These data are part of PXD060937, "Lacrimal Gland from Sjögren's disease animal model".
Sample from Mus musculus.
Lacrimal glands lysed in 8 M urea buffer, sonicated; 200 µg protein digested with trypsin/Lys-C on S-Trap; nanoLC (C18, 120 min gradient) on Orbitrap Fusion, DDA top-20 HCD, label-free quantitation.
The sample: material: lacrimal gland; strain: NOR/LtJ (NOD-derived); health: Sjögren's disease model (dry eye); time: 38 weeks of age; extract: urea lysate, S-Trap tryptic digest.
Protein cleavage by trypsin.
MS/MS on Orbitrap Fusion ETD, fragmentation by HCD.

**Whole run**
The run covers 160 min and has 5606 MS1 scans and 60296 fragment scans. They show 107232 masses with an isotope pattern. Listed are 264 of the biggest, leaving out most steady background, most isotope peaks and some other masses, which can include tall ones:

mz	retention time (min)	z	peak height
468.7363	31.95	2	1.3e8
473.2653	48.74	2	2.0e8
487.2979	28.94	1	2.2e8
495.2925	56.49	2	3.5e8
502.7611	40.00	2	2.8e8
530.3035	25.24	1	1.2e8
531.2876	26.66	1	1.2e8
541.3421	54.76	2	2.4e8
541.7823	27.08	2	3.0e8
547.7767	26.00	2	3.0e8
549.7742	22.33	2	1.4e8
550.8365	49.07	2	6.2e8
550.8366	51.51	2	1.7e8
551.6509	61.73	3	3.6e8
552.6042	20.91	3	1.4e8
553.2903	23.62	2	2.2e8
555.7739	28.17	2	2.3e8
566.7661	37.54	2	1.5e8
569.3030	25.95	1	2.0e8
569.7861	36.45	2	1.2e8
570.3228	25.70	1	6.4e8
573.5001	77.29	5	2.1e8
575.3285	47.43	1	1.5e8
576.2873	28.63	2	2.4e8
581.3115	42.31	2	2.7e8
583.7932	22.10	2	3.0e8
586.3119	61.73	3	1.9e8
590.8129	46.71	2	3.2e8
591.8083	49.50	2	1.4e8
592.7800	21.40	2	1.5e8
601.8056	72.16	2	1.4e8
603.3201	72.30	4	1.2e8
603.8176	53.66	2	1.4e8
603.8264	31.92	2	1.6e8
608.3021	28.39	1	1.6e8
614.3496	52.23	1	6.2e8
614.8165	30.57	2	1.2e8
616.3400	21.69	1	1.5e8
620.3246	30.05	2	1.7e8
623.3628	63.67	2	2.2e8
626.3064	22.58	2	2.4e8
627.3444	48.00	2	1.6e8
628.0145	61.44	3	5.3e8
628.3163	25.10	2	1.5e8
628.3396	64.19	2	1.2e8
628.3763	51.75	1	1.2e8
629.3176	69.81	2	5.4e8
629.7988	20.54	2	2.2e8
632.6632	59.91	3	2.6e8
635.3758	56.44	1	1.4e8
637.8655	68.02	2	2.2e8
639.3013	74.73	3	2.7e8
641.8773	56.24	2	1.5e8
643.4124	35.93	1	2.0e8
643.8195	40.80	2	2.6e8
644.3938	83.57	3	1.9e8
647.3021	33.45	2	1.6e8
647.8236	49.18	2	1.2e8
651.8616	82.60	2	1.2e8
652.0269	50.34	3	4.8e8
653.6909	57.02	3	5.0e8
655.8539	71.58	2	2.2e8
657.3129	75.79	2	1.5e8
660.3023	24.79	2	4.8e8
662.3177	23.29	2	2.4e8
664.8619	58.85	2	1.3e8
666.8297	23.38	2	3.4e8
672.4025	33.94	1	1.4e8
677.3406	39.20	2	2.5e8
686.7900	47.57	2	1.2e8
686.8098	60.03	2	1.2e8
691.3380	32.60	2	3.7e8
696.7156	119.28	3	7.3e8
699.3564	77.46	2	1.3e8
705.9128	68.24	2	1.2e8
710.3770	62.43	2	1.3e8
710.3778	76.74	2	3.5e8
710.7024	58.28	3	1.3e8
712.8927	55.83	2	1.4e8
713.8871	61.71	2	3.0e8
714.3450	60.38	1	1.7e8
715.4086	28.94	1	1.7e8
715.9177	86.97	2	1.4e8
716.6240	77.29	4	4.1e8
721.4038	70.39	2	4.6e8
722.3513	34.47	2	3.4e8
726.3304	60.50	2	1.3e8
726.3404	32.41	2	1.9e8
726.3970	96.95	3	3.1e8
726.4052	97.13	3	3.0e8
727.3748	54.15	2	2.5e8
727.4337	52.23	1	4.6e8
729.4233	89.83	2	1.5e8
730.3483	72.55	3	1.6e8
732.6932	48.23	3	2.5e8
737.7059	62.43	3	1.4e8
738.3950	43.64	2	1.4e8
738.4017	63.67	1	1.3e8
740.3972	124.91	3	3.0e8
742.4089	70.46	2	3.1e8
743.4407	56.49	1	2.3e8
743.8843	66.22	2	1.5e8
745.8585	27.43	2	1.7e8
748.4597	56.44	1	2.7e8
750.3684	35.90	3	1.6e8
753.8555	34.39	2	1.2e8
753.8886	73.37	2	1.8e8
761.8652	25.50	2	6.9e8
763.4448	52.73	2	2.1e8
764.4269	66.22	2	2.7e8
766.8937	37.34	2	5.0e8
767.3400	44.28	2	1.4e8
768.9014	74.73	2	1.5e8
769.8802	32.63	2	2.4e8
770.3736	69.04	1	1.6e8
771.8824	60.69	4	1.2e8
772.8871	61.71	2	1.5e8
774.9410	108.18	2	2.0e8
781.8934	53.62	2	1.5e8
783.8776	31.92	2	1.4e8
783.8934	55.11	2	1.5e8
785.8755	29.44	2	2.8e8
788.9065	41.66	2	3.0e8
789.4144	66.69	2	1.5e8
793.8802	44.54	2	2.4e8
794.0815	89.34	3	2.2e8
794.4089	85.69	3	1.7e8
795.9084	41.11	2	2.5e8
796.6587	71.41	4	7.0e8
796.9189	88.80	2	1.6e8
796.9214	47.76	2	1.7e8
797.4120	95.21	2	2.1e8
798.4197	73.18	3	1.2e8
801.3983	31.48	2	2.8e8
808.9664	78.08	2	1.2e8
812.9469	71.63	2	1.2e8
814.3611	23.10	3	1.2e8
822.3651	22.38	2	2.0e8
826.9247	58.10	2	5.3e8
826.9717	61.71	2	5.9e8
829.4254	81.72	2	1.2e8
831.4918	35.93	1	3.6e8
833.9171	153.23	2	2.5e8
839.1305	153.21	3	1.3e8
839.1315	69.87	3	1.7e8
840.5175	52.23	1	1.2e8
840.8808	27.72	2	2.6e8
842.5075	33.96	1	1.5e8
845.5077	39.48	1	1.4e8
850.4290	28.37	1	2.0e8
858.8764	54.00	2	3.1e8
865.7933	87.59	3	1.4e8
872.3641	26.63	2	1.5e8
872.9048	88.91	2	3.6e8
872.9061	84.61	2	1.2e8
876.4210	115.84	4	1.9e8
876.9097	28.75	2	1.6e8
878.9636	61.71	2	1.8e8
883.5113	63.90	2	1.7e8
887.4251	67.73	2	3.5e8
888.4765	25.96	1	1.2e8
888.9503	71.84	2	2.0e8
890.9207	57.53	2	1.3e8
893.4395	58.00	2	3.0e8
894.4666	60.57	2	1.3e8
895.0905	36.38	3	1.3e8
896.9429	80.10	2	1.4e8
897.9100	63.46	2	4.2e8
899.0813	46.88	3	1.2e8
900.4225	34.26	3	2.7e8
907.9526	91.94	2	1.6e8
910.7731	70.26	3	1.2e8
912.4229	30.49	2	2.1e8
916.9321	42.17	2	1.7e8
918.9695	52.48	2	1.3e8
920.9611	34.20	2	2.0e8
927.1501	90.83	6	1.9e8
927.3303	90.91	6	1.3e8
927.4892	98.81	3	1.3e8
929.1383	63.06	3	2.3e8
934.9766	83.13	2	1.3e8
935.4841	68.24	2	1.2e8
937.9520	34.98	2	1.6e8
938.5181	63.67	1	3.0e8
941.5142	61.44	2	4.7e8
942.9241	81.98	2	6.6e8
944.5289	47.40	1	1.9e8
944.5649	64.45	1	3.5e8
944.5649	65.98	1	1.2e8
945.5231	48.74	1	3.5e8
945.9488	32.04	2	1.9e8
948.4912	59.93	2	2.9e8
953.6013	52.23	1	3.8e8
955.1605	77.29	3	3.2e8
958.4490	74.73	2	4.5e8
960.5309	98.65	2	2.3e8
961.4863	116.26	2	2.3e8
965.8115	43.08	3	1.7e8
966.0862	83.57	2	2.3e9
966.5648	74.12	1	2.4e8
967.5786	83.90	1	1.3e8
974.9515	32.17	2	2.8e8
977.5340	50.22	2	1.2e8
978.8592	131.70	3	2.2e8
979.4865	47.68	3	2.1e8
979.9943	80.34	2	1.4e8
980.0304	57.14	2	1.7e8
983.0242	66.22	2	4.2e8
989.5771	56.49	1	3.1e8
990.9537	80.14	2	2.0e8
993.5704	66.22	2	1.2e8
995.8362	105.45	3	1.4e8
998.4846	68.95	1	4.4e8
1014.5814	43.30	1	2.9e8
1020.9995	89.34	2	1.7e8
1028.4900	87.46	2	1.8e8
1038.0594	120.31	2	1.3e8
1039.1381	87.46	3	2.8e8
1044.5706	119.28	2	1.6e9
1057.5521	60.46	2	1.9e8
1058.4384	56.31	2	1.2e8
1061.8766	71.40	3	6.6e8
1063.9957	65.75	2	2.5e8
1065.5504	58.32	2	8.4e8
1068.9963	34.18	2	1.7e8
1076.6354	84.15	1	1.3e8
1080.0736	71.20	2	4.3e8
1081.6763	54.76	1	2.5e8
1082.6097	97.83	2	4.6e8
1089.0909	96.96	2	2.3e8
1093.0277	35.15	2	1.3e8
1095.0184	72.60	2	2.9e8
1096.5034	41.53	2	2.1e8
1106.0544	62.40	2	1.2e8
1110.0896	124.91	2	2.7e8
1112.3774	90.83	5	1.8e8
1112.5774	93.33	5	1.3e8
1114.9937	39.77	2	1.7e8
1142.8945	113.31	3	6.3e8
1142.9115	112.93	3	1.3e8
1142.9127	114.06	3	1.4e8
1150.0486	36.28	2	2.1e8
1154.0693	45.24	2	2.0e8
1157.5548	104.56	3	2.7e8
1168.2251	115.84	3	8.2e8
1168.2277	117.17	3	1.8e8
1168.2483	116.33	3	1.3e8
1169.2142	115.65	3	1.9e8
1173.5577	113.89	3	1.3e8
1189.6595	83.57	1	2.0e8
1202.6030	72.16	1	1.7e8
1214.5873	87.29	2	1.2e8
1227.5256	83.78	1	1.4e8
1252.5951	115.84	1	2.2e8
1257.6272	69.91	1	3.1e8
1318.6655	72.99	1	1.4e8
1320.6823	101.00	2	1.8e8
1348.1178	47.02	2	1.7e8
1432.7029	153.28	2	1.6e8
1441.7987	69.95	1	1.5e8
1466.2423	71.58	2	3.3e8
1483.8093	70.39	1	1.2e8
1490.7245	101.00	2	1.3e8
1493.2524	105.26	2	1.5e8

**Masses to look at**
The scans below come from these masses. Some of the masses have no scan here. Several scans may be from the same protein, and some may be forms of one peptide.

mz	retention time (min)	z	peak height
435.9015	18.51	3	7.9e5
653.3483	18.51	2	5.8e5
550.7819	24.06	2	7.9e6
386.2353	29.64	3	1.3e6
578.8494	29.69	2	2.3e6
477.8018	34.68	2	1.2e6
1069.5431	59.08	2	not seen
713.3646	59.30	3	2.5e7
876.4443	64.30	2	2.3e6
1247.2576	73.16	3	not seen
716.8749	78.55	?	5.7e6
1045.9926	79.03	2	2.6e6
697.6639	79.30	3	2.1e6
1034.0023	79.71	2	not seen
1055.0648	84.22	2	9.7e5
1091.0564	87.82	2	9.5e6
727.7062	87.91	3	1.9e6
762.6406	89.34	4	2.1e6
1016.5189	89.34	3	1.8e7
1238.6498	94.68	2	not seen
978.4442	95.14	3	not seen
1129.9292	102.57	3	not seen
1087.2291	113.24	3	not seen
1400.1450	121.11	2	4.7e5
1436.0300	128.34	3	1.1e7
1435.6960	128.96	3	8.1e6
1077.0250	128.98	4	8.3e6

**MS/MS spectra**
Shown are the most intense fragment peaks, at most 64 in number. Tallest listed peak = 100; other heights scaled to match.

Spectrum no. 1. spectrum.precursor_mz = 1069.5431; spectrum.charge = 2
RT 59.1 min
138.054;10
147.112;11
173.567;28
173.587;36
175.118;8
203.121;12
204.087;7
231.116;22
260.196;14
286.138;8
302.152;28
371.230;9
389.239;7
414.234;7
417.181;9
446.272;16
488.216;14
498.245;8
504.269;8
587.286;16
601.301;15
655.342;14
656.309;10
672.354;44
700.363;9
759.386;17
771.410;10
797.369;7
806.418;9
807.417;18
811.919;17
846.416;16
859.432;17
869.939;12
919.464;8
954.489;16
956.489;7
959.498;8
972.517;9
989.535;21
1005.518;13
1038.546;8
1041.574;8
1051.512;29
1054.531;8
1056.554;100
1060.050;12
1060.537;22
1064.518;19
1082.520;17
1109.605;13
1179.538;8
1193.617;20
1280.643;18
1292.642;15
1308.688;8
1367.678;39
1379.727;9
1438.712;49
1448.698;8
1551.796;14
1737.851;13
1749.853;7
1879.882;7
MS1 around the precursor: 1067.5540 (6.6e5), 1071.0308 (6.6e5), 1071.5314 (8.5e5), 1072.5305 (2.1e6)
Suggested sequence: VMAVDALASSHPLSSPADEIK, 99%
Interpreted peaks:
y1: 147.112
a2: 203.121
b2: 231.116
y2: 260.196
int. AVD: 286.138
b3: 302.152
y3-H2O: 371.230
y3: 389.239
int. MAVD: 417.181
y4: 504.269
b6: 587.286
y6: 672.354
b7: 700.363
y7: 759.386
b8: 771.410
y16++: 811.919
y8: 846.416
y19++: 954.489
y9: 959.498
y10-H2O: 1038.546
a11: 1054.531
y10: 1056.554
prec-H2O++: 1060.537
b11-H2O: 1064.518
b11: 1082.520
y11: 1193.617
y12: 1280.643
y13: 1367.678
y14: 1438.712
b15-H2O: 1448.698
y15: 1551.796
y17: 1737.851
b18: 1749.853

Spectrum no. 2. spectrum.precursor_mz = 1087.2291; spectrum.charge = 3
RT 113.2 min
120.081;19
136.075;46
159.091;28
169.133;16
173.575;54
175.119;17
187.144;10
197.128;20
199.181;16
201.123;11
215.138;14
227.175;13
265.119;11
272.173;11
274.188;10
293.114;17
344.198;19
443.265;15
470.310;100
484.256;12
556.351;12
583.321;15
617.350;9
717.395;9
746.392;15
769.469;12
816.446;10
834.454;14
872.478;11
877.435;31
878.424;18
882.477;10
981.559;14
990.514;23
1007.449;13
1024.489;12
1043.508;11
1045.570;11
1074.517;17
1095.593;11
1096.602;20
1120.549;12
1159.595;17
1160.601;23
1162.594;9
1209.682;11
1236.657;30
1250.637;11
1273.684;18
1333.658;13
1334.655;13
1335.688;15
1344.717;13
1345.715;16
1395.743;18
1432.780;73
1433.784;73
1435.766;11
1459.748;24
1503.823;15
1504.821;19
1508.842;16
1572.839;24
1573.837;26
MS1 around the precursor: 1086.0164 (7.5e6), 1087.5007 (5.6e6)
Suggested sequence: IITESLNTSQYTYEIAPVFVLMEEEVLK, 90%
Interpreted peaks:
Imm-F: 120.081
Imm-Y: 136.075
a2: 199.181
b2: 227.175
int. PVF: 344.198
int. PVFV: 443.265
int. PVFVL: 556.351
y5: 617.350
y6: 746.392
b8: 872.478
y7: 877.435
y8: 990.514
y10: 1236.657
b11: 1250.637
b12-H2O: 1333.658
b12-NH3: 1334.655
y12: 1432.780
y12 13C: 1433.784
y13: 1503.823
y13 13C: 1504.821

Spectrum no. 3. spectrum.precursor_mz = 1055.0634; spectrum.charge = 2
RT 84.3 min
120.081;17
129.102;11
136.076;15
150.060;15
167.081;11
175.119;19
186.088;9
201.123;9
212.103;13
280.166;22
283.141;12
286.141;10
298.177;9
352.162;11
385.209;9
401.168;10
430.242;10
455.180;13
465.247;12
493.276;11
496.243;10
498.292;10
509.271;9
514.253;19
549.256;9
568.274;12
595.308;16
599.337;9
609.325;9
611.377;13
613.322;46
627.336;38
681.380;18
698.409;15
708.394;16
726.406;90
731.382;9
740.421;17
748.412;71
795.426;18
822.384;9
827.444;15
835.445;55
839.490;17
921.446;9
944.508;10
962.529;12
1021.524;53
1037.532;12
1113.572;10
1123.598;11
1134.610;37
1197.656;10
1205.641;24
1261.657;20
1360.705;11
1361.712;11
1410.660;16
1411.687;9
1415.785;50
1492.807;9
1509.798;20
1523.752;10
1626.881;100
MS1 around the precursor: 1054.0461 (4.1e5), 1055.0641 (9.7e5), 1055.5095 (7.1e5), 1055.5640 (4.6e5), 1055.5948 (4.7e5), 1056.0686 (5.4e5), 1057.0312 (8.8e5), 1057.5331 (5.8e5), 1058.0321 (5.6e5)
Suggested sequence: NAPSLPNPLALWSPPQGPPR, 99%
Interpreted peaks:
y1: 175.119
b2: 186.088
int. SL: 201.123
int. PN: 212.103
int. PSL-H2O: 280.166
b3: 283.141
int. PSL: 298.177
b4-H2O: 352.162
b5-H2O: 465.247
int. PNPLA: 493.276
int. PSLPN: 509.271
y13++: 708.394
y7-NH3: 731.382
y7: 748.412
y8: 835.445
y18++: 962.529
y9: 1021.524
y10: 1134.610
y11: 1205.641
y13: 1415.785
y15: 1626.881

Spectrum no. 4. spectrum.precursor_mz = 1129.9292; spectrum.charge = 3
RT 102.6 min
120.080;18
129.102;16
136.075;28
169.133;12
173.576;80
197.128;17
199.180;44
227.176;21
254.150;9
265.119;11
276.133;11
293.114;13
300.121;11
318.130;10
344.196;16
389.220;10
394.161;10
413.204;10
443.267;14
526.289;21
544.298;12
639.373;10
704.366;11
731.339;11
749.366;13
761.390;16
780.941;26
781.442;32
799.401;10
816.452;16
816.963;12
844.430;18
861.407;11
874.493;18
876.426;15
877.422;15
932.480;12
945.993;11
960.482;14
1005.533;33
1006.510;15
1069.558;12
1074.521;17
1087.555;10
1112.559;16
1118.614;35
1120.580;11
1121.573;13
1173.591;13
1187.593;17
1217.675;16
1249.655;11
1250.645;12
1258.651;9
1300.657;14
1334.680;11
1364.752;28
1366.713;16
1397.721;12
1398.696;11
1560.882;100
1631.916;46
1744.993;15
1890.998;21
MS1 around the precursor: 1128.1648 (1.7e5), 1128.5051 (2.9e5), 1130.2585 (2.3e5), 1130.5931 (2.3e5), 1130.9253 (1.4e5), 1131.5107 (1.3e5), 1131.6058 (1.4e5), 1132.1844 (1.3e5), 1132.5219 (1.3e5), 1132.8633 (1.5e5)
Against scan 2, this peptide measures about 128.10 Da heavier. The peaks in common include that scan's b2 and b11. Moved by the same mass: that scan's y6 to 874.493 (y7 here), y7 to 1005.533 (y8 here), y8 to 1118.614 (y9 here), y10 to 1364.752 (y11 here), y12 to 1560.882 (y13 here).
Suggested sequence: IITESLNTSQYTYEIAPVFVLMEEEVLKK, 90%
Interpreted peaks:
Imm-F: 120.080
y1-H2O: 129.102
Imm-Y: 136.075
int. PV-CO: 169.133
int. PV: 197.128
a2: 199.180
b2: 227.176
int. YT: 265.119
int. YE: 293.114
int. TES-H2O: 300.121
int. TES: 318.130
int. PVF: 344.196
int. TYE: 394.161
int. PVFV: 443.267
b5-H2O: 526.289
b5: 544.298
b6-H2O: 639.373
y13++: 780.941
y13++ 13C: 781.442
y14++: 816.452
y7: 874.493
y8: 1005.533
y18++: 1069.558
b10: 1087.555
y9: 1118.614
y10: 1217.675
y21-H2O++: 1249.655
b11: 1250.645
y21++: 1258.651
y22-NH3++: 1300.657
y11: 1364.752
y13: 1560.882
y14: 1631.916
y15: 1744.993

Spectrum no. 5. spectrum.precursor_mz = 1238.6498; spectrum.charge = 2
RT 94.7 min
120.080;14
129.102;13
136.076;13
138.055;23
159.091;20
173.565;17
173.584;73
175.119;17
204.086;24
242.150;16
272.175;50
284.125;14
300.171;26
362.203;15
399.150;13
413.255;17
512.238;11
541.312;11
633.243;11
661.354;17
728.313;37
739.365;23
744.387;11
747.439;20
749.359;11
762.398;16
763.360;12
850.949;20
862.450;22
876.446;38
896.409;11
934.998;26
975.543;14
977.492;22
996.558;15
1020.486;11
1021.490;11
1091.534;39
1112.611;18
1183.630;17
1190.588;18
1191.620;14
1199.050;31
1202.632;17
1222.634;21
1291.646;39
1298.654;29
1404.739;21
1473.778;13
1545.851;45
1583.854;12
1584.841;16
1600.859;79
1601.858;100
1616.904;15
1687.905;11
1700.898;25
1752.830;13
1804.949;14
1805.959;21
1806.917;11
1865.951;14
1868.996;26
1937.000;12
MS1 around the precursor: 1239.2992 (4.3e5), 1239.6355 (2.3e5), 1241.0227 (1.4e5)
Suggested sequence: WILQMGFPVITVNTNTGEISQK, 99%
Interpreted peaks:
Imm-F: 120.080
y1-H2O: 129.102
Imm-W: 159.091
a2: 272.175
b2: 300.171
y3: 362.203
b3: 413.255
b4: 541.312
y6: 661.354
y7-H2O: 744.387
y7: 762.398
b7: 876.446
y9: 977.492
y10: 1091.534
y12: 1291.646
y13: 1404.739
b14: 1600.859
b14 13C: 1601.858
y17: 1804.949
y17 13C: 1805.959

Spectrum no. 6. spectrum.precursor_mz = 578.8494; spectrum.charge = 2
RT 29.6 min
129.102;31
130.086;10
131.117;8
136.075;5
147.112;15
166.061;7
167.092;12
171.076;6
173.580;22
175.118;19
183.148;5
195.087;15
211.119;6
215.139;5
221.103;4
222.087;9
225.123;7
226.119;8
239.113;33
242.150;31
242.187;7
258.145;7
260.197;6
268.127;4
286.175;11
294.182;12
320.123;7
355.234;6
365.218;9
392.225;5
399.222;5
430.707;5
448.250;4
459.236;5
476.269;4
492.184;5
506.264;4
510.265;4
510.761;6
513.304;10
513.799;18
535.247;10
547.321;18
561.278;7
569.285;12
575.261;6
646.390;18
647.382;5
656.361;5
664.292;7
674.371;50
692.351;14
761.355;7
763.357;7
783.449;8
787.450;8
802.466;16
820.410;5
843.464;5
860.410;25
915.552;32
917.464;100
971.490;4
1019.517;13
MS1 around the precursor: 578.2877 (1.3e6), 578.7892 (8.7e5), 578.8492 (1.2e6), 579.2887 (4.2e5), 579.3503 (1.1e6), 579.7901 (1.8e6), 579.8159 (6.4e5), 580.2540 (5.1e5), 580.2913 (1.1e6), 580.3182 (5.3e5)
Suggested sequence: IQLKPTSIEK, 99%
Interpreted peaks:
y1-H2O: 129.102
y1-NH3: 130.086
y1: 147.112
b2-NH3: 225.123
b2: 242.150
y2-H2O: 258.145
b3: 355.234
int. PTSI: 399.222
y4: 476.269
y9-H2O++: 513.304
y9-NH3++: 513.799
y6-H2O: 656.361
y6: 674.371
y7: 802.466
y8: 915.552

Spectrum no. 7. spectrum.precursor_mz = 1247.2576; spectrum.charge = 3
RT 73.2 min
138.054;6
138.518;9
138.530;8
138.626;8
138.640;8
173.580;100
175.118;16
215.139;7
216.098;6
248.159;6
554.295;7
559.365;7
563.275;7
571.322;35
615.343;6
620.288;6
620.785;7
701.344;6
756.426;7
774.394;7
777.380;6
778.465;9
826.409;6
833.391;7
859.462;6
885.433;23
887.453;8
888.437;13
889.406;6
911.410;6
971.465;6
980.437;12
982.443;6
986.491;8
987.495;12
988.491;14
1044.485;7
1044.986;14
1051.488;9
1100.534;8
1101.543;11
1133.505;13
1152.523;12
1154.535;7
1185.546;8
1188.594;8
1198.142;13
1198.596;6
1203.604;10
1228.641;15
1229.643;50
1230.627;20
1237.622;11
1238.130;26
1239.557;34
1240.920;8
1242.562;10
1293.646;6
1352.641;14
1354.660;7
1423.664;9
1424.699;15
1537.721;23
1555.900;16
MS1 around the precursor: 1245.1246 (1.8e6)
Suggested sequence: TNNWVNRPPTLMEQYNEINAISTACSSGLKECR, 90%
Interpreted peaks:
y1: 175.118
b2: 216.098
y7-H2O: 774.394
b13++: 777.380
b7: 885.433
b16-NH3++: 971.465
y9: 982.443
b17++: 1044.485
b17++ 13C: 1044.986
y11: 1154.535
y13: 1354.660
b12: 1424.699
b28-H2O++: 1537.721

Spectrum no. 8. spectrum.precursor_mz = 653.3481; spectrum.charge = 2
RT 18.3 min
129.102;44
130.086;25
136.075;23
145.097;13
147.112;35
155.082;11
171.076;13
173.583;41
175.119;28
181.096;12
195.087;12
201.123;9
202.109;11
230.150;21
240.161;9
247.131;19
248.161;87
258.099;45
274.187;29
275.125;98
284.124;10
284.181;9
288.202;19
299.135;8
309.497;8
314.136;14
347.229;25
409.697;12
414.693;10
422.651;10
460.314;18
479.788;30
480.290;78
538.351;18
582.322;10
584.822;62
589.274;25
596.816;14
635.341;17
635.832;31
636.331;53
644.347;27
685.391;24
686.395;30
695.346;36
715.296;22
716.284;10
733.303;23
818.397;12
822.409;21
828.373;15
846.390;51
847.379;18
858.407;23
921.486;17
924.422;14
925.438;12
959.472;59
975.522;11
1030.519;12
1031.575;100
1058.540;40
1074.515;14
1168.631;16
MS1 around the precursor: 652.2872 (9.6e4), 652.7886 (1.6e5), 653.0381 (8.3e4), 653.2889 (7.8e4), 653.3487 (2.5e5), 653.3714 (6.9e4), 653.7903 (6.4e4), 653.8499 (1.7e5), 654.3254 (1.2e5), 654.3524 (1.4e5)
Suggested sequence: HHGQEGSILVTK, 99%
Interpreted peaks:
y1-H2O: 129.102
y1-NH3: 130.086
y1: 147.112
int. HG: 195.087
int. SI: 201.123
y2-H2O: 230.150
a2: 247.131
y2: 248.161
b2: 275.125
b3-H2O: 314.136
y3: 347.229
b8-H2O++: 414.693
y4: 460.314
y11++: 584.822
prec-H2O++: 644.347
b7-H2O: 715.296
b7: 733.303
a8: 818.397
b8-H2O: 828.373
b8: 846.390
b9: 959.472
y10: 1031.575
b10: 1058.540
y11: 1168.631

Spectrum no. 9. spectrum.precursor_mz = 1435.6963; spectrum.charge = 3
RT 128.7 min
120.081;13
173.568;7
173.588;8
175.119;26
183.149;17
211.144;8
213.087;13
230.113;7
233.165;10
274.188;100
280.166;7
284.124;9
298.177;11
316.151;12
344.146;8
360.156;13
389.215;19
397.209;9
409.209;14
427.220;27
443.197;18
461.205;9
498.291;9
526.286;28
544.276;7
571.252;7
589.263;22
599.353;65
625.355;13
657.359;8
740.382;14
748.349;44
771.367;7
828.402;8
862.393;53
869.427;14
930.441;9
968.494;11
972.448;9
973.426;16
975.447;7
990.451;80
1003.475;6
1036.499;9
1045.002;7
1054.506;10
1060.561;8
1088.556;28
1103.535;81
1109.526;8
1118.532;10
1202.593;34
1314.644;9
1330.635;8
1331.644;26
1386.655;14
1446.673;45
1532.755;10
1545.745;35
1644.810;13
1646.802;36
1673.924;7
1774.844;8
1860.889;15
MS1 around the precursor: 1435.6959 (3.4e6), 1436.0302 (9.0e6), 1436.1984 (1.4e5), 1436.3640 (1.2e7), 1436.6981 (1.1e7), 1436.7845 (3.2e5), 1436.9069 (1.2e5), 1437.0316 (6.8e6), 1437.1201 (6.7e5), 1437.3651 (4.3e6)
Suggested sequence: FLGPEIFFHPEFANPDFTQPISEVVDEVIQNC(+45.99)PIDVR, 99%
Interpreted peaks:
Imm-F: 120.081
y1: 175.119
int. PI-CO: 183.149
int. PI: 211.144
int. PD: 213.087
int. TQ: 230.113
a2: 233.165
y2: 274.188
int. PIS-H2O: 280.166
int. GPE: 284.124
int. PIS: 298.177
int. SEV: 316.151
int. VDE: 344.146
int. PDF: 360.156
y3: 389.215
int. LGPE: 397.209
int. PISE: 427.220
int. PDFT: 461.205
int. PISEV: 526.286
b5: 544.276
int. PDFTQ: 589.263
y5: 599.353
int. PISEVV: 625.355
b6: 657.359
y6: 748.349
y7: 862.393
y8-H2O: 972.448
y8-NH3: 973.426
y8: 990.451
b17++: 1003.475
b18-H2O++: 1045.002
a9: 1060.561
b9: 1088.556
y9: 1103.535
b19-NH3++: 1109.526
y10: 1202.593
b11: 1314.644
y11: 1331.644
y12: 1446.673
b13: 1532.755
y13: 1545.745
y14: 1644.810
b14: 1646.802
y16: 1860.889

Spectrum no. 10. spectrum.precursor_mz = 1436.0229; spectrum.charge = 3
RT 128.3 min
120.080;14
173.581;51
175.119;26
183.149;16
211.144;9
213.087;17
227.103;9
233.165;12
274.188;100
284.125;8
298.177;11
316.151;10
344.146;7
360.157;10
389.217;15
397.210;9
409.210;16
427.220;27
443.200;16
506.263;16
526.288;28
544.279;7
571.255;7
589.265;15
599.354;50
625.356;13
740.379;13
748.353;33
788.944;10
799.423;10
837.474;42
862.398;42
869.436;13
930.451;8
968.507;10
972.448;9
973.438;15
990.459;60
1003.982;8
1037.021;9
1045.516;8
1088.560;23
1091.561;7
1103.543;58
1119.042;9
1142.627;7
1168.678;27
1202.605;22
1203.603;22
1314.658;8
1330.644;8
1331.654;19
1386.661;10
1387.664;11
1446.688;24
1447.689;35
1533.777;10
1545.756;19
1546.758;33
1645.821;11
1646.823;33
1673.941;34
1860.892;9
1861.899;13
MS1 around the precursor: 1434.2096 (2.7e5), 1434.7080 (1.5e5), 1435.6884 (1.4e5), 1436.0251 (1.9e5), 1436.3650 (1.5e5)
Suggested sequence: FLGPEIFFHPEFANPDFTQ(+0.98)PISEVVDEVIQNC(+45.99)PIDVR, 40%; FLGPEIFFHPEFAN(+0.98)PDFTQPISEVVDEVIQNC(+45.99)PIDVR, 10%
Positional isomers that this scan does not fully resolve.
Interpreted peaks (best match):
Imm-F: 120.080
y1: 175.119
int. PI-CO: 183.149
int. PI: 211.144
int. PD: 213.087
int. PE: 227.103
a2: 233.165
y2: 274.188
int. GPE: 284.125
int. PIS: 298.177
int. SEV: 316.151
int. VDE: 344.146
int. PDF: 360.157
y3: 389.217
int. LGPE: 397.210
int. Q(+0.98)PIS: 427.220
int. PISEV: 526.288
b5: 544.279
y5: 599.354
int. PISEVV: 625.356
y6: 748.353
y7: 862.398
y8-H2O: 972.448
y8-NH3: 973.438
y8: 990.459
b9: 1088.560
y9: 1103.543
y10: 1202.605
y10 13C: 1203.603
b11: 1314.658
y23++: 1330.644
y11: 1331.654
y24++: 1387.664
y12: 1446.688
y12 13C: 1447.689
y13: 1545.756
y13 13C: 1546.758
b14: 1646.823
y16: 1860.892
y16 13C: 1861.899

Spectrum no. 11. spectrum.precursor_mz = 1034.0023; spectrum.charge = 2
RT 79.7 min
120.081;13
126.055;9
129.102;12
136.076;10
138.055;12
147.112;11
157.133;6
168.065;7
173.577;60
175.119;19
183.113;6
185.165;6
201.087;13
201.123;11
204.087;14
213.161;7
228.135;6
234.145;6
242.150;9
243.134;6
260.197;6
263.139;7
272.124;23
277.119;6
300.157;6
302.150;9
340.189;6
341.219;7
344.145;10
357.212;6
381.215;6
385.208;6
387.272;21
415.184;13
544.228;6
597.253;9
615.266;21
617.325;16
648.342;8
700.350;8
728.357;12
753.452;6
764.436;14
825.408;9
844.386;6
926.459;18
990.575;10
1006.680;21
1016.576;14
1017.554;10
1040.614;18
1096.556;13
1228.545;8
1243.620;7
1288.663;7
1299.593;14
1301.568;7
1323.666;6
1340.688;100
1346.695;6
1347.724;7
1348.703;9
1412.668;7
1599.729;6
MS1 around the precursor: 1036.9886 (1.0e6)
Suggested sequence: VLQQGEIADC(+45.99)AEPYMIIK, 90%
Interpreted peaks:
y1-H2O: 129.102
Imm-Y: 136.076
y1: 147.112
a2: 185.165
b2: 213.161
y2: 260.197
b3: 341.219
y6: 764.436
y10: 1228.545
y11: 1299.593
y12: 1412.668

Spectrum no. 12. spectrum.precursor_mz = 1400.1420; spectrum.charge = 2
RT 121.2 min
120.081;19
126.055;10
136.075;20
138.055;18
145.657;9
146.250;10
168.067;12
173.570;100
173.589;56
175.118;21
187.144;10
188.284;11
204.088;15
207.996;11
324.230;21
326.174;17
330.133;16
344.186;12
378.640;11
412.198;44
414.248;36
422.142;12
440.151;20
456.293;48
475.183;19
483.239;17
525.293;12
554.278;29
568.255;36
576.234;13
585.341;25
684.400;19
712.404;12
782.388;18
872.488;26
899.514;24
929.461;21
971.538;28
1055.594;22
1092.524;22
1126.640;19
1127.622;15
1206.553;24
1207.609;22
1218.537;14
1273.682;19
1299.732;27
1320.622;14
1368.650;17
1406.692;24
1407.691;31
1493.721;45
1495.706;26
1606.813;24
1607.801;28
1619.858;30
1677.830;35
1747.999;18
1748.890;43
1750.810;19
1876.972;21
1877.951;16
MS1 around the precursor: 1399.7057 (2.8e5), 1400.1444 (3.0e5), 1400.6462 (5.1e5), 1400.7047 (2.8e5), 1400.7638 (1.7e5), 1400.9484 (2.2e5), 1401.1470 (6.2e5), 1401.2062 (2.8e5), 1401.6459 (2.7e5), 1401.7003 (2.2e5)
Suggested sequence: EAEYM(+15.99)PWQAALSSLNYFTLMFDR, 99%
Interpreted peaks:
Imm-F: 120.081
Imm-Y: 136.075
y1: 175.118
b3: 330.133
int. PWQ: 412.198
int. EYM(+15.99)-H2O: 422.142
int. EYM(+15.99): 440.151
b4-H2O: 475.183
int. PWQA: 483.239
int. PWQAA: 554.278
y4: 568.255
b5-CH4SO: 576.234
y6: 782.388
y7: 929.461
y8: 1092.524
y9: 1206.553
y11: 1406.692
y11 13C: 1407.691
y12: 1493.721
y13: 1606.813
y14: 1677.830
y15: 1748.890
y16: 1876.972

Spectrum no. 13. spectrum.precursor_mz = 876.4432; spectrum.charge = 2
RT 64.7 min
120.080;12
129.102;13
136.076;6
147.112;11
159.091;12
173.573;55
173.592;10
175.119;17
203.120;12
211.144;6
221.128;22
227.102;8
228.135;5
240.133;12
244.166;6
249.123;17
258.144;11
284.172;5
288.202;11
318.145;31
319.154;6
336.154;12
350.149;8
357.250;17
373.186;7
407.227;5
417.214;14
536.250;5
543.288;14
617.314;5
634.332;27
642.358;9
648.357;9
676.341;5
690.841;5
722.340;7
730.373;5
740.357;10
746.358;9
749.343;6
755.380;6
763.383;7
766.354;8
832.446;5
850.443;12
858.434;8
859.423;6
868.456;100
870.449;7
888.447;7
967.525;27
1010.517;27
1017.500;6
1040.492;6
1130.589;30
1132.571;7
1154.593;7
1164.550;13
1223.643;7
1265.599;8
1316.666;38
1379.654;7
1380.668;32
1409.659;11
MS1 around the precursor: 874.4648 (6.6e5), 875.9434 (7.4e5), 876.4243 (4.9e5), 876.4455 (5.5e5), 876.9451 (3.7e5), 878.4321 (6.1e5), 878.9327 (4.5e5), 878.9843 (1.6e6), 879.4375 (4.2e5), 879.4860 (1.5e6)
Suggested sequence: not identified
Seems to contain ions of: TFSVWYVPEVTGTHK (2+), giving y1 147.112, b2 249.123, y2 284.172, b3 336.154, y5 543.288, y6 642.358, y8 868.456, y9 967.525, y10 1130.589, y11 1316.666

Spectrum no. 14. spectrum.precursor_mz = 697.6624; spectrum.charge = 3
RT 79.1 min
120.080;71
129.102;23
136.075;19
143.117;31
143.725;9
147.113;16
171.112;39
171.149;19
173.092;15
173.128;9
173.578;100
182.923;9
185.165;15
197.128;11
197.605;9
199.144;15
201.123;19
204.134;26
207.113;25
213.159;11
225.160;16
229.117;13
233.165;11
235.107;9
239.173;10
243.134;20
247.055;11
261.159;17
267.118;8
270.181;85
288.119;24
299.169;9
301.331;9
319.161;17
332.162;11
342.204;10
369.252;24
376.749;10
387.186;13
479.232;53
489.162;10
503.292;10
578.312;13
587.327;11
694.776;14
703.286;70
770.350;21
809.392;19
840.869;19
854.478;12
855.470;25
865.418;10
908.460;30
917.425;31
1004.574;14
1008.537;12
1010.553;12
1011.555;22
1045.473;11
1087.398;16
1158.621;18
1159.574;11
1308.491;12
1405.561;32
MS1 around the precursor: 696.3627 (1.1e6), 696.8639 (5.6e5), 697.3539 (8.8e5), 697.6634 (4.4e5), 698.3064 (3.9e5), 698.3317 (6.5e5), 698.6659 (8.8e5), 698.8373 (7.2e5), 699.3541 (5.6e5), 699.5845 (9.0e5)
Suggested sequence: GLVVLGFPC(+45.99)NQFGHQEN(+0.98)GK, 99%
Interpreted peaks:
Imm-F: 120.080
y1-H2O: 129.102
a2: 143.117
y1: 147.113
b2: 171.112
y2: 204.134
b3: 270.181
y3: 319.161
b4: 369.252
int. PC(+45.99)NQ: 489.162
y12-NH3++: 694.776
y12++: 703.286
y7: 770.350
y8: 917.425
y9: 1045.473
y11: 1308.491
y12: 1405.561

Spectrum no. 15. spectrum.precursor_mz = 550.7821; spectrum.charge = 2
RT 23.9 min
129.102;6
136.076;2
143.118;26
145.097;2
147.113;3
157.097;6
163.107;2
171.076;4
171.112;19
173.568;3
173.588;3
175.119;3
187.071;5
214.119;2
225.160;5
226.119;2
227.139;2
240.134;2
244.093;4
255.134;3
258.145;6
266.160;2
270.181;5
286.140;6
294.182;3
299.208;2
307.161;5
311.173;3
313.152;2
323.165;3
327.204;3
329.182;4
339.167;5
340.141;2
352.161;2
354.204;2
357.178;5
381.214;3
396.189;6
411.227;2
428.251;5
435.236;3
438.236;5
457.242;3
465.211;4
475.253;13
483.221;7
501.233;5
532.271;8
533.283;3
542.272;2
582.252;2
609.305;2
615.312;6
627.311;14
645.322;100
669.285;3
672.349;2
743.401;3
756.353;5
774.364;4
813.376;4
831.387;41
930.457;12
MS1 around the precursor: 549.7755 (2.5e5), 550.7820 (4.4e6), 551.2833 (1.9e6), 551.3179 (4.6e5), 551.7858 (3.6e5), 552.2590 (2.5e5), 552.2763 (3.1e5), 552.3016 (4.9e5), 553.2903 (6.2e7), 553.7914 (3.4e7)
Suggested sequence: not identified

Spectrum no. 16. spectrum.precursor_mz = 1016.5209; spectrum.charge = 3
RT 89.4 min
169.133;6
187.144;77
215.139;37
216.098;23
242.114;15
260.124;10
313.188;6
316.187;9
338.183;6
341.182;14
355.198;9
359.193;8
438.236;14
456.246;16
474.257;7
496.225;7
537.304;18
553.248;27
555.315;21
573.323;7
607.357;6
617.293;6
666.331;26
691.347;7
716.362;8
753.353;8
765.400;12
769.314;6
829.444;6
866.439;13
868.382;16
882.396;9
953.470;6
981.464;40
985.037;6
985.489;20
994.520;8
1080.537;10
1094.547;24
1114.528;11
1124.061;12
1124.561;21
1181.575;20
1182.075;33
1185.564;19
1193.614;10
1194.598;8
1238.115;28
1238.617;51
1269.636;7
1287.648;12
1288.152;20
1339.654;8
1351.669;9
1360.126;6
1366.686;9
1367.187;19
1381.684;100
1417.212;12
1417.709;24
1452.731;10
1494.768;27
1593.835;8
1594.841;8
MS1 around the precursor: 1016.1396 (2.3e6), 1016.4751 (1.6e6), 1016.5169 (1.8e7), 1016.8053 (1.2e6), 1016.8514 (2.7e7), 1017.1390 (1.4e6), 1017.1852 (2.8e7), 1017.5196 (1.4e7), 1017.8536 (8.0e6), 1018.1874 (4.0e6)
Suggested sequence: TLTGTVIDSGDGVTHVIPVAEGYVIGSC(+45.99)IK, 99%
Interpreted peaks:
a2: 187.144
b2: 215.139
int. TGT-H2O: 242.114
int. TGT: 260.124
b3: 316.187
int. VTH: 338.183
b4-H2O: 355.198
int. TGTV: 359.193
b5-H2O: 456.246
b5: 474.257
y4: 496.225
y5: 553.248
b6-H2O: 555.315
b6: 573.323
int. PVAEGY: 617.293
y6: 666.331
y13++: 691.347
y7: 765.400
y9: 985.489
y19++: 994.520
y21++: 1080.537
y10: 1114.528
y22++: 1124.061
y22++ 13C: 1124.561
y23++: 1181.575
y23++ 13C: 1182.075
y11: 1185.564
y24++: 1238.115
y24++ 13C: 1238.617
y25++: 1287.648
y25++ 13C: 1288.152
y27++: 1366.686
y27++ 13C: 1367.187
y13: 1381.684
y28++: 1417.212
y28++ 13C: 1417.709
y14: 1494.768
y15: 1593.835
y15 13C: 1594.841

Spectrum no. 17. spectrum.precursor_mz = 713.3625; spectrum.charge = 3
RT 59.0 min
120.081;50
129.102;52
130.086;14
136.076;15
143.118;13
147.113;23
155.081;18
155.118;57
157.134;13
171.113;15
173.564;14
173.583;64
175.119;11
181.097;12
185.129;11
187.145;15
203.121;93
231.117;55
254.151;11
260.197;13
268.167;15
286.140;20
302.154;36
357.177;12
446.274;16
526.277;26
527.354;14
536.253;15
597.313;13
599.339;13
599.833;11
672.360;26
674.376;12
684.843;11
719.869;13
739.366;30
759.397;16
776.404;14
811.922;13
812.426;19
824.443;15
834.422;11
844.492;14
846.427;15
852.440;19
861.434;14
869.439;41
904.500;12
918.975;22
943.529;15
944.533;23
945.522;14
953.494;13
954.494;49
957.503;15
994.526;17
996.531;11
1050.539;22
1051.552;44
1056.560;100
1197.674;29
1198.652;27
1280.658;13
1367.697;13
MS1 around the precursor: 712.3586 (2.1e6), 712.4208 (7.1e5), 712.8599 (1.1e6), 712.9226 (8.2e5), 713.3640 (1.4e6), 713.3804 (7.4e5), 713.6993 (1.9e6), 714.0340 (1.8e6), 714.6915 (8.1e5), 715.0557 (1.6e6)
The same neutral mass as scan 1, in a different charge state and at about the same time. Recurring here: scan 1's y6, y7, y8, y10, y12, y13, y16++ and y19++.
Suggested sequence: VMAVDALASSHPLSSPADEIK, 99%
Interpreted peaks:
y1-H2O: 129.102
y1-NH3: 130.086
y1: 147.113
a2: 203.121
b2: 231.117
y2: 260.197
int. AVD: 286.140
b3: 302.154
int. AVDA: 357.177
y11++: 597.313
y6: 672.360
y14++: 719.869
y7: 759.397
y15++: 776.404
y16++: 811.922
y16++ 13C: 812.426
y8: 846.427
y17++: 869.439
y18++: 918.975
y19++: 954.494
y10: 1056.560
y12: 1280.658
y13: 1367.697

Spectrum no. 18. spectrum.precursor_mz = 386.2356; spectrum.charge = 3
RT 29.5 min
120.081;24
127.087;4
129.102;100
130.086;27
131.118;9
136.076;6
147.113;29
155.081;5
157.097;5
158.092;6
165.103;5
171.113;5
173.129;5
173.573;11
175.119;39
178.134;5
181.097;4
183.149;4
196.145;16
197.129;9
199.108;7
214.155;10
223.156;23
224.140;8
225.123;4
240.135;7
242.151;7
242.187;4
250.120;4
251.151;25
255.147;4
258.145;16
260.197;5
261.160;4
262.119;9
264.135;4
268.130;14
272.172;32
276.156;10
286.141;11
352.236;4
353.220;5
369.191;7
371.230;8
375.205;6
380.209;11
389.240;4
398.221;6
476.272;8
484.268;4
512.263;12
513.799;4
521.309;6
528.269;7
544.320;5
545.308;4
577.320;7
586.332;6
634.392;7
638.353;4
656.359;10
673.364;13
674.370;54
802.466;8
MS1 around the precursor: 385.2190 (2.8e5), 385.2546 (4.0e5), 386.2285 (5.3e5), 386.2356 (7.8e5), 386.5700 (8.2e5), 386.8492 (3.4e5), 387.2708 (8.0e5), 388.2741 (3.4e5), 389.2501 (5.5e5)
Same neutral mass as scan 6, at another charge and at about the same time. The peaks in common include scan 6's b2, y1, y4, y6 and y7.
Suggested sequence: IQLKPTSIEK, 99%
Interpreted peaks:
y1-H2O: 129.102
y1-NH3: 130.086
y1: 147.113
a2: 214.155
b2-H2O: 224.140
b2-NH3: 225.123
b2: 242.151
y2-H2O: 258.145
int. PTS-H2O: 268.130
y2: 276.156
int. PTS: 286.141
y3-H2O: 371.230
y3: 389.240
y4: 476.272
y9-NH3++: 513.799
int. PTSIE: 528.269
y5: 577.320
y6-H2O: 656.359
y6: 674.370
y7: 802.466

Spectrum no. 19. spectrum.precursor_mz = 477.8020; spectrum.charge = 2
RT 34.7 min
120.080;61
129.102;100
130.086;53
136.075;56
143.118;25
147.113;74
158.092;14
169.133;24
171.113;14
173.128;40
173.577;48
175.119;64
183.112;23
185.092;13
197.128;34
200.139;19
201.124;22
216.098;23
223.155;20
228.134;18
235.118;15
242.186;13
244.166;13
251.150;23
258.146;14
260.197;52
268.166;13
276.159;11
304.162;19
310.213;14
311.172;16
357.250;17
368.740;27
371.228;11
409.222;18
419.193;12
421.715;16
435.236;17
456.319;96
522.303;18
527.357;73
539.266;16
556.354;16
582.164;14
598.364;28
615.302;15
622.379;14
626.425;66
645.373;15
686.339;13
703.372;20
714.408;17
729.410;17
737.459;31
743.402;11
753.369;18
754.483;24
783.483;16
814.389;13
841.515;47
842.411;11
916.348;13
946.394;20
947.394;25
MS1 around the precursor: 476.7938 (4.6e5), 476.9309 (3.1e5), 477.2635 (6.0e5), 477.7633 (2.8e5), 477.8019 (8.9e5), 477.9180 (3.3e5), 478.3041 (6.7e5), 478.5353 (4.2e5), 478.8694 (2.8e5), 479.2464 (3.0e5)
Suggested sequence: LSQVAPVLK, 99%
Interpreted peaks:
y1-H2O: 129.102
y1-NH3: 130.086
y1: 147.113
a2: 173.128
b2-H2O: 183.112
b2: 201.124
y2-H2O: 242.186
y2: 260.197
int. VAP: 268.166
int. PVL: 310.213
b3-H2O: 311.172
y4: 456.319
y5: 527.357
y6: 626.425
y7-NH3: 737.459
y7: 754.483
y8: 841.515

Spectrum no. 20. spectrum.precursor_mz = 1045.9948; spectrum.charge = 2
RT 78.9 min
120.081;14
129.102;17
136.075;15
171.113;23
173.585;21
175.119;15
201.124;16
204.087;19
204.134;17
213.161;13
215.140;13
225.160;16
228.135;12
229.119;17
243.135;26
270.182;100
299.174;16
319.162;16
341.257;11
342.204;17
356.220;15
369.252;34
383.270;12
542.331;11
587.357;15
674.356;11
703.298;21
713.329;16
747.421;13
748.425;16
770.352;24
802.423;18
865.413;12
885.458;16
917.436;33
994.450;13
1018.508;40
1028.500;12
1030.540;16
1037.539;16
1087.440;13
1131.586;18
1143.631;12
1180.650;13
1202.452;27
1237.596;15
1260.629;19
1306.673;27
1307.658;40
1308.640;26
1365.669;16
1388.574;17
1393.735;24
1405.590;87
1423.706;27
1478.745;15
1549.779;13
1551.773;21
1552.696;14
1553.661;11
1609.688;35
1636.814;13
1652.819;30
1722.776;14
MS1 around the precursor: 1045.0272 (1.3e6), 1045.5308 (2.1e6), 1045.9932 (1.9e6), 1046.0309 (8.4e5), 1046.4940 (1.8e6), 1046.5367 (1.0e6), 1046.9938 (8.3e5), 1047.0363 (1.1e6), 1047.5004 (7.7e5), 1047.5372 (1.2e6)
The same neutral mass as scan 14, at another charge and at about the same time. The peaks in common include that scan's b2, b3, b4, y2, y3, y7, y12 and y12++.
Suggested sequence: GLVVLGFPC(+45.99)NQFGHQEN(+0.98)GK, 80%
Interpreted peaks:
Imm-F: 120.081
y1-H2O: 129.102
b2: 171.113
y2: 204.134
b3: 270.182
y3: 319.162
a4: 341.257
b4: 369.252
y12++: 703.298
y6: 713.329
y7: 770.352
b10-H2O: 1028.500
y12: 1405.590
y14: 1609.688
y15: 1722.776

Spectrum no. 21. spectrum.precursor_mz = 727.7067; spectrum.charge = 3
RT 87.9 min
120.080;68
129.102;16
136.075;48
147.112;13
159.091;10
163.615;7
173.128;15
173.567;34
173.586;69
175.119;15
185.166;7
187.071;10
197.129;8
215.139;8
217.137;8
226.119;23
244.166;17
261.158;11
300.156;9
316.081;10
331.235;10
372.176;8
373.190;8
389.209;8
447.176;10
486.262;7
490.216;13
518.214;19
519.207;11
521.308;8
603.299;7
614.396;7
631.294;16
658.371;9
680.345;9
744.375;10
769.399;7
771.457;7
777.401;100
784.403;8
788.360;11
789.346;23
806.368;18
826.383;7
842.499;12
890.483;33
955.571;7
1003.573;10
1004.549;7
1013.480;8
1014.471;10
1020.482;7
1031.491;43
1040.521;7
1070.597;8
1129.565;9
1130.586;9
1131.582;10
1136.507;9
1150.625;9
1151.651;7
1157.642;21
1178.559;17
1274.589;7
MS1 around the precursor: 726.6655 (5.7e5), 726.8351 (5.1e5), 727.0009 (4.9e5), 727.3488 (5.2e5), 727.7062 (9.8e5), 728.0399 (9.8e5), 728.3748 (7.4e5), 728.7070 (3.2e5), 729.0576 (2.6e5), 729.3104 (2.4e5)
Suggested sequence: LGYAGNTEPQFIIPSC(+45.99)IAIK, 90%
Interpreted peaks:
Imm-F: 120.080
y1-H2O: 129.102
Imm-Y: 136.075
y1: 147.112
int. PQ: 226.119
int. FI: 261.158
y3: 331.235
int. PQF: 373.190
y7++: 389.209
int. IPSC(+45.99): 447.176
int. PSC(+45.99)IA: 518.214
int. PSC(+45.99)IAI: 631.294
y6: 680.345
y13-NH3++: 744.375
y7: 777.401
b8-H2O: 788.360
b8-NH3: 789.346
b8: 806.368
y8: 890.483
y9: 1003.573
b10-H2O: 1013.480
b10-NH3: 1014.471
b10: 1031.491
y10: 1150.625
b11: 1178.559
b12-NH3: 1274.589

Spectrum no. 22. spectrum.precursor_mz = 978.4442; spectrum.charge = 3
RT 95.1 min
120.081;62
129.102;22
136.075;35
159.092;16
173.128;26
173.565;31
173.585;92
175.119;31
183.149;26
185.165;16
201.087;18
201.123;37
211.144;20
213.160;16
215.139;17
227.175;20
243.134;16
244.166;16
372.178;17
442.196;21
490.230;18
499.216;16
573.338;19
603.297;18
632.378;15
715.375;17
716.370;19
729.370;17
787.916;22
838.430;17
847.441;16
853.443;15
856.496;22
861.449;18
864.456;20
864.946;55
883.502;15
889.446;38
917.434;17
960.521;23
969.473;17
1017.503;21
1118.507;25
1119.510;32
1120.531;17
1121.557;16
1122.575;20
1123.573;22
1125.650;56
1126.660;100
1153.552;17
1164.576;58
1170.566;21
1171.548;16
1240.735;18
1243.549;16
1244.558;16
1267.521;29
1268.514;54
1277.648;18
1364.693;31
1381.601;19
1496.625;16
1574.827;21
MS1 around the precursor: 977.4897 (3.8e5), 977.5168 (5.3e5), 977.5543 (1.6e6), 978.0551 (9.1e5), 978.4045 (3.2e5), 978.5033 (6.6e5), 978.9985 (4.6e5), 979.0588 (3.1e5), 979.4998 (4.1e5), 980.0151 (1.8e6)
Suggested sequence: ALVGWNSGDGVFC(+45.99)PGGSISNMYAMNLAR, 60%
Interpreted peaks:
Imm-F: 120.081
Imm-Y: 136.075
Imm-W: 159.092
y1: 175.119
y7: 838.430
y8: 969.473

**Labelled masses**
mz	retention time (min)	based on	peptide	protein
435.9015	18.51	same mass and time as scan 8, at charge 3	HHGQEGSILVTK	Gmppb
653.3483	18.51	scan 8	HHGQEGSILVTK	Gmppb
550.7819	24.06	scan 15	unknown	-
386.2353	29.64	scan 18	IQLKPTSIEK	Gmppb
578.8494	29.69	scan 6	IQLKPTSIEK	Gmppb
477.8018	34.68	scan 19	LSQVAPVLK	Csad
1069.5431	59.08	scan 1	VMAVDALASSHPLSSPADEIK	Anpep
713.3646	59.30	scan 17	VMAVDALASSHPLSSPADEIK	Anpep
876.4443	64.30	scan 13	unknown	-
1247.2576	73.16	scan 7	TNNWVNRPPTLMEQYNEINAISTACSSGLKECR	Anpep
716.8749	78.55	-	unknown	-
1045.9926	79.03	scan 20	GLVVLGFPC(+45.99)NQFGHQEN(+0.98)GK (uncertain)	Gpx1, if the peptide is right
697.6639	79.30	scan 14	GLVVLGFPC(+45.99)NQFGHQEN(+0.98)GK	Gpx1
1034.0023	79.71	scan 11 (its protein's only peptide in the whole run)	VLQQGEIADC(+45.99)AEPYMIIK	Dock8 (rests on one peptide)
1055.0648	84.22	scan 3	NAPSLPNPLALWSPPQGPPR	B4galnt1
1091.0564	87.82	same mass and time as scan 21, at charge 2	LGYAGNTEPQFIIPSC(+45.99)IAIK	Actr3
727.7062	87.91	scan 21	LGYAGNTEPQFIIPSC(+45.99)IAIK	Actr3
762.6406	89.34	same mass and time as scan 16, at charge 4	TLTGTVIDSGDGVTHVIPVAEGYVIGSC(+45.99)IK	Actr3
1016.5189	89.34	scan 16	TLTGTVIDSGDGVTHVIPVAEGYVIGSC(+45.99)IK	Actr3
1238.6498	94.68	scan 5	WILQMGFPVITVNTNTGEISQK	Anpep
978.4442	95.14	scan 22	ALVGWNSGDGVFC(+45.99)PGGSISNMYAMNLAR (uncertain)	Csad, if the peptide is right
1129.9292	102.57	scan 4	IITESLNTSQYTYEIAPVFVLMEEEVLKK	Csad
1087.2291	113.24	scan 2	IITESLNTSQYTYEIAPVFVLMEEEVLK	Csad
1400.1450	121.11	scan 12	EAEYM(+15.99)PWQAALSSLNYFTLMFDR	Anpep
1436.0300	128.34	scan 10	FLGPEIFFHPEFANPDFTQ(+0.98)PISEVVDEVIQNC(+45.99)PIDVR (only a guess)	Actr3, if the peptide is right
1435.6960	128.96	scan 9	FLGPEIFFHPEFANPDFTQPISEVVDEVIQNC(+45.99)PIDVR	Actr3
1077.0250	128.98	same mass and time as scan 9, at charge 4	FLGPEIFFHPEFANPDFTQPISEVVDEVIQNC(+45.99)PIDVR	Actr3

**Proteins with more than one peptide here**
- Scans 1, 5, 7, 12 and 17: 4 peptides of Aminopeptidase N (Anpep, P97449). These scans cover residues 442-462, 543-564, 688-710 and 736-768 of its 966 residues.
- Scans 2, 4 and 19: 3 peptides of Cysteine sulfinic acid decarboxylase (Csad, Q9DBE0). These scans cover residues 106-134 and 434-442 of its 493 residues. Scan 22 may belong here too.
- Scans 6, 8 and 18: 2 peptides of Mannose-1-phosphate guanylyltransferase catalytic subunit beta (Gmppb, Q8BTZ7). These scans cover residues 126-137 and 186-195 of its 360 residues.
- Scans 9, 16 and 21: 3 peptides of Actin-related protein 3 (Actr3, Q99JY9). These scans cover residues 19-38, 162-191 and 276-312 of its 418 residues. Scan 10 may belong here too.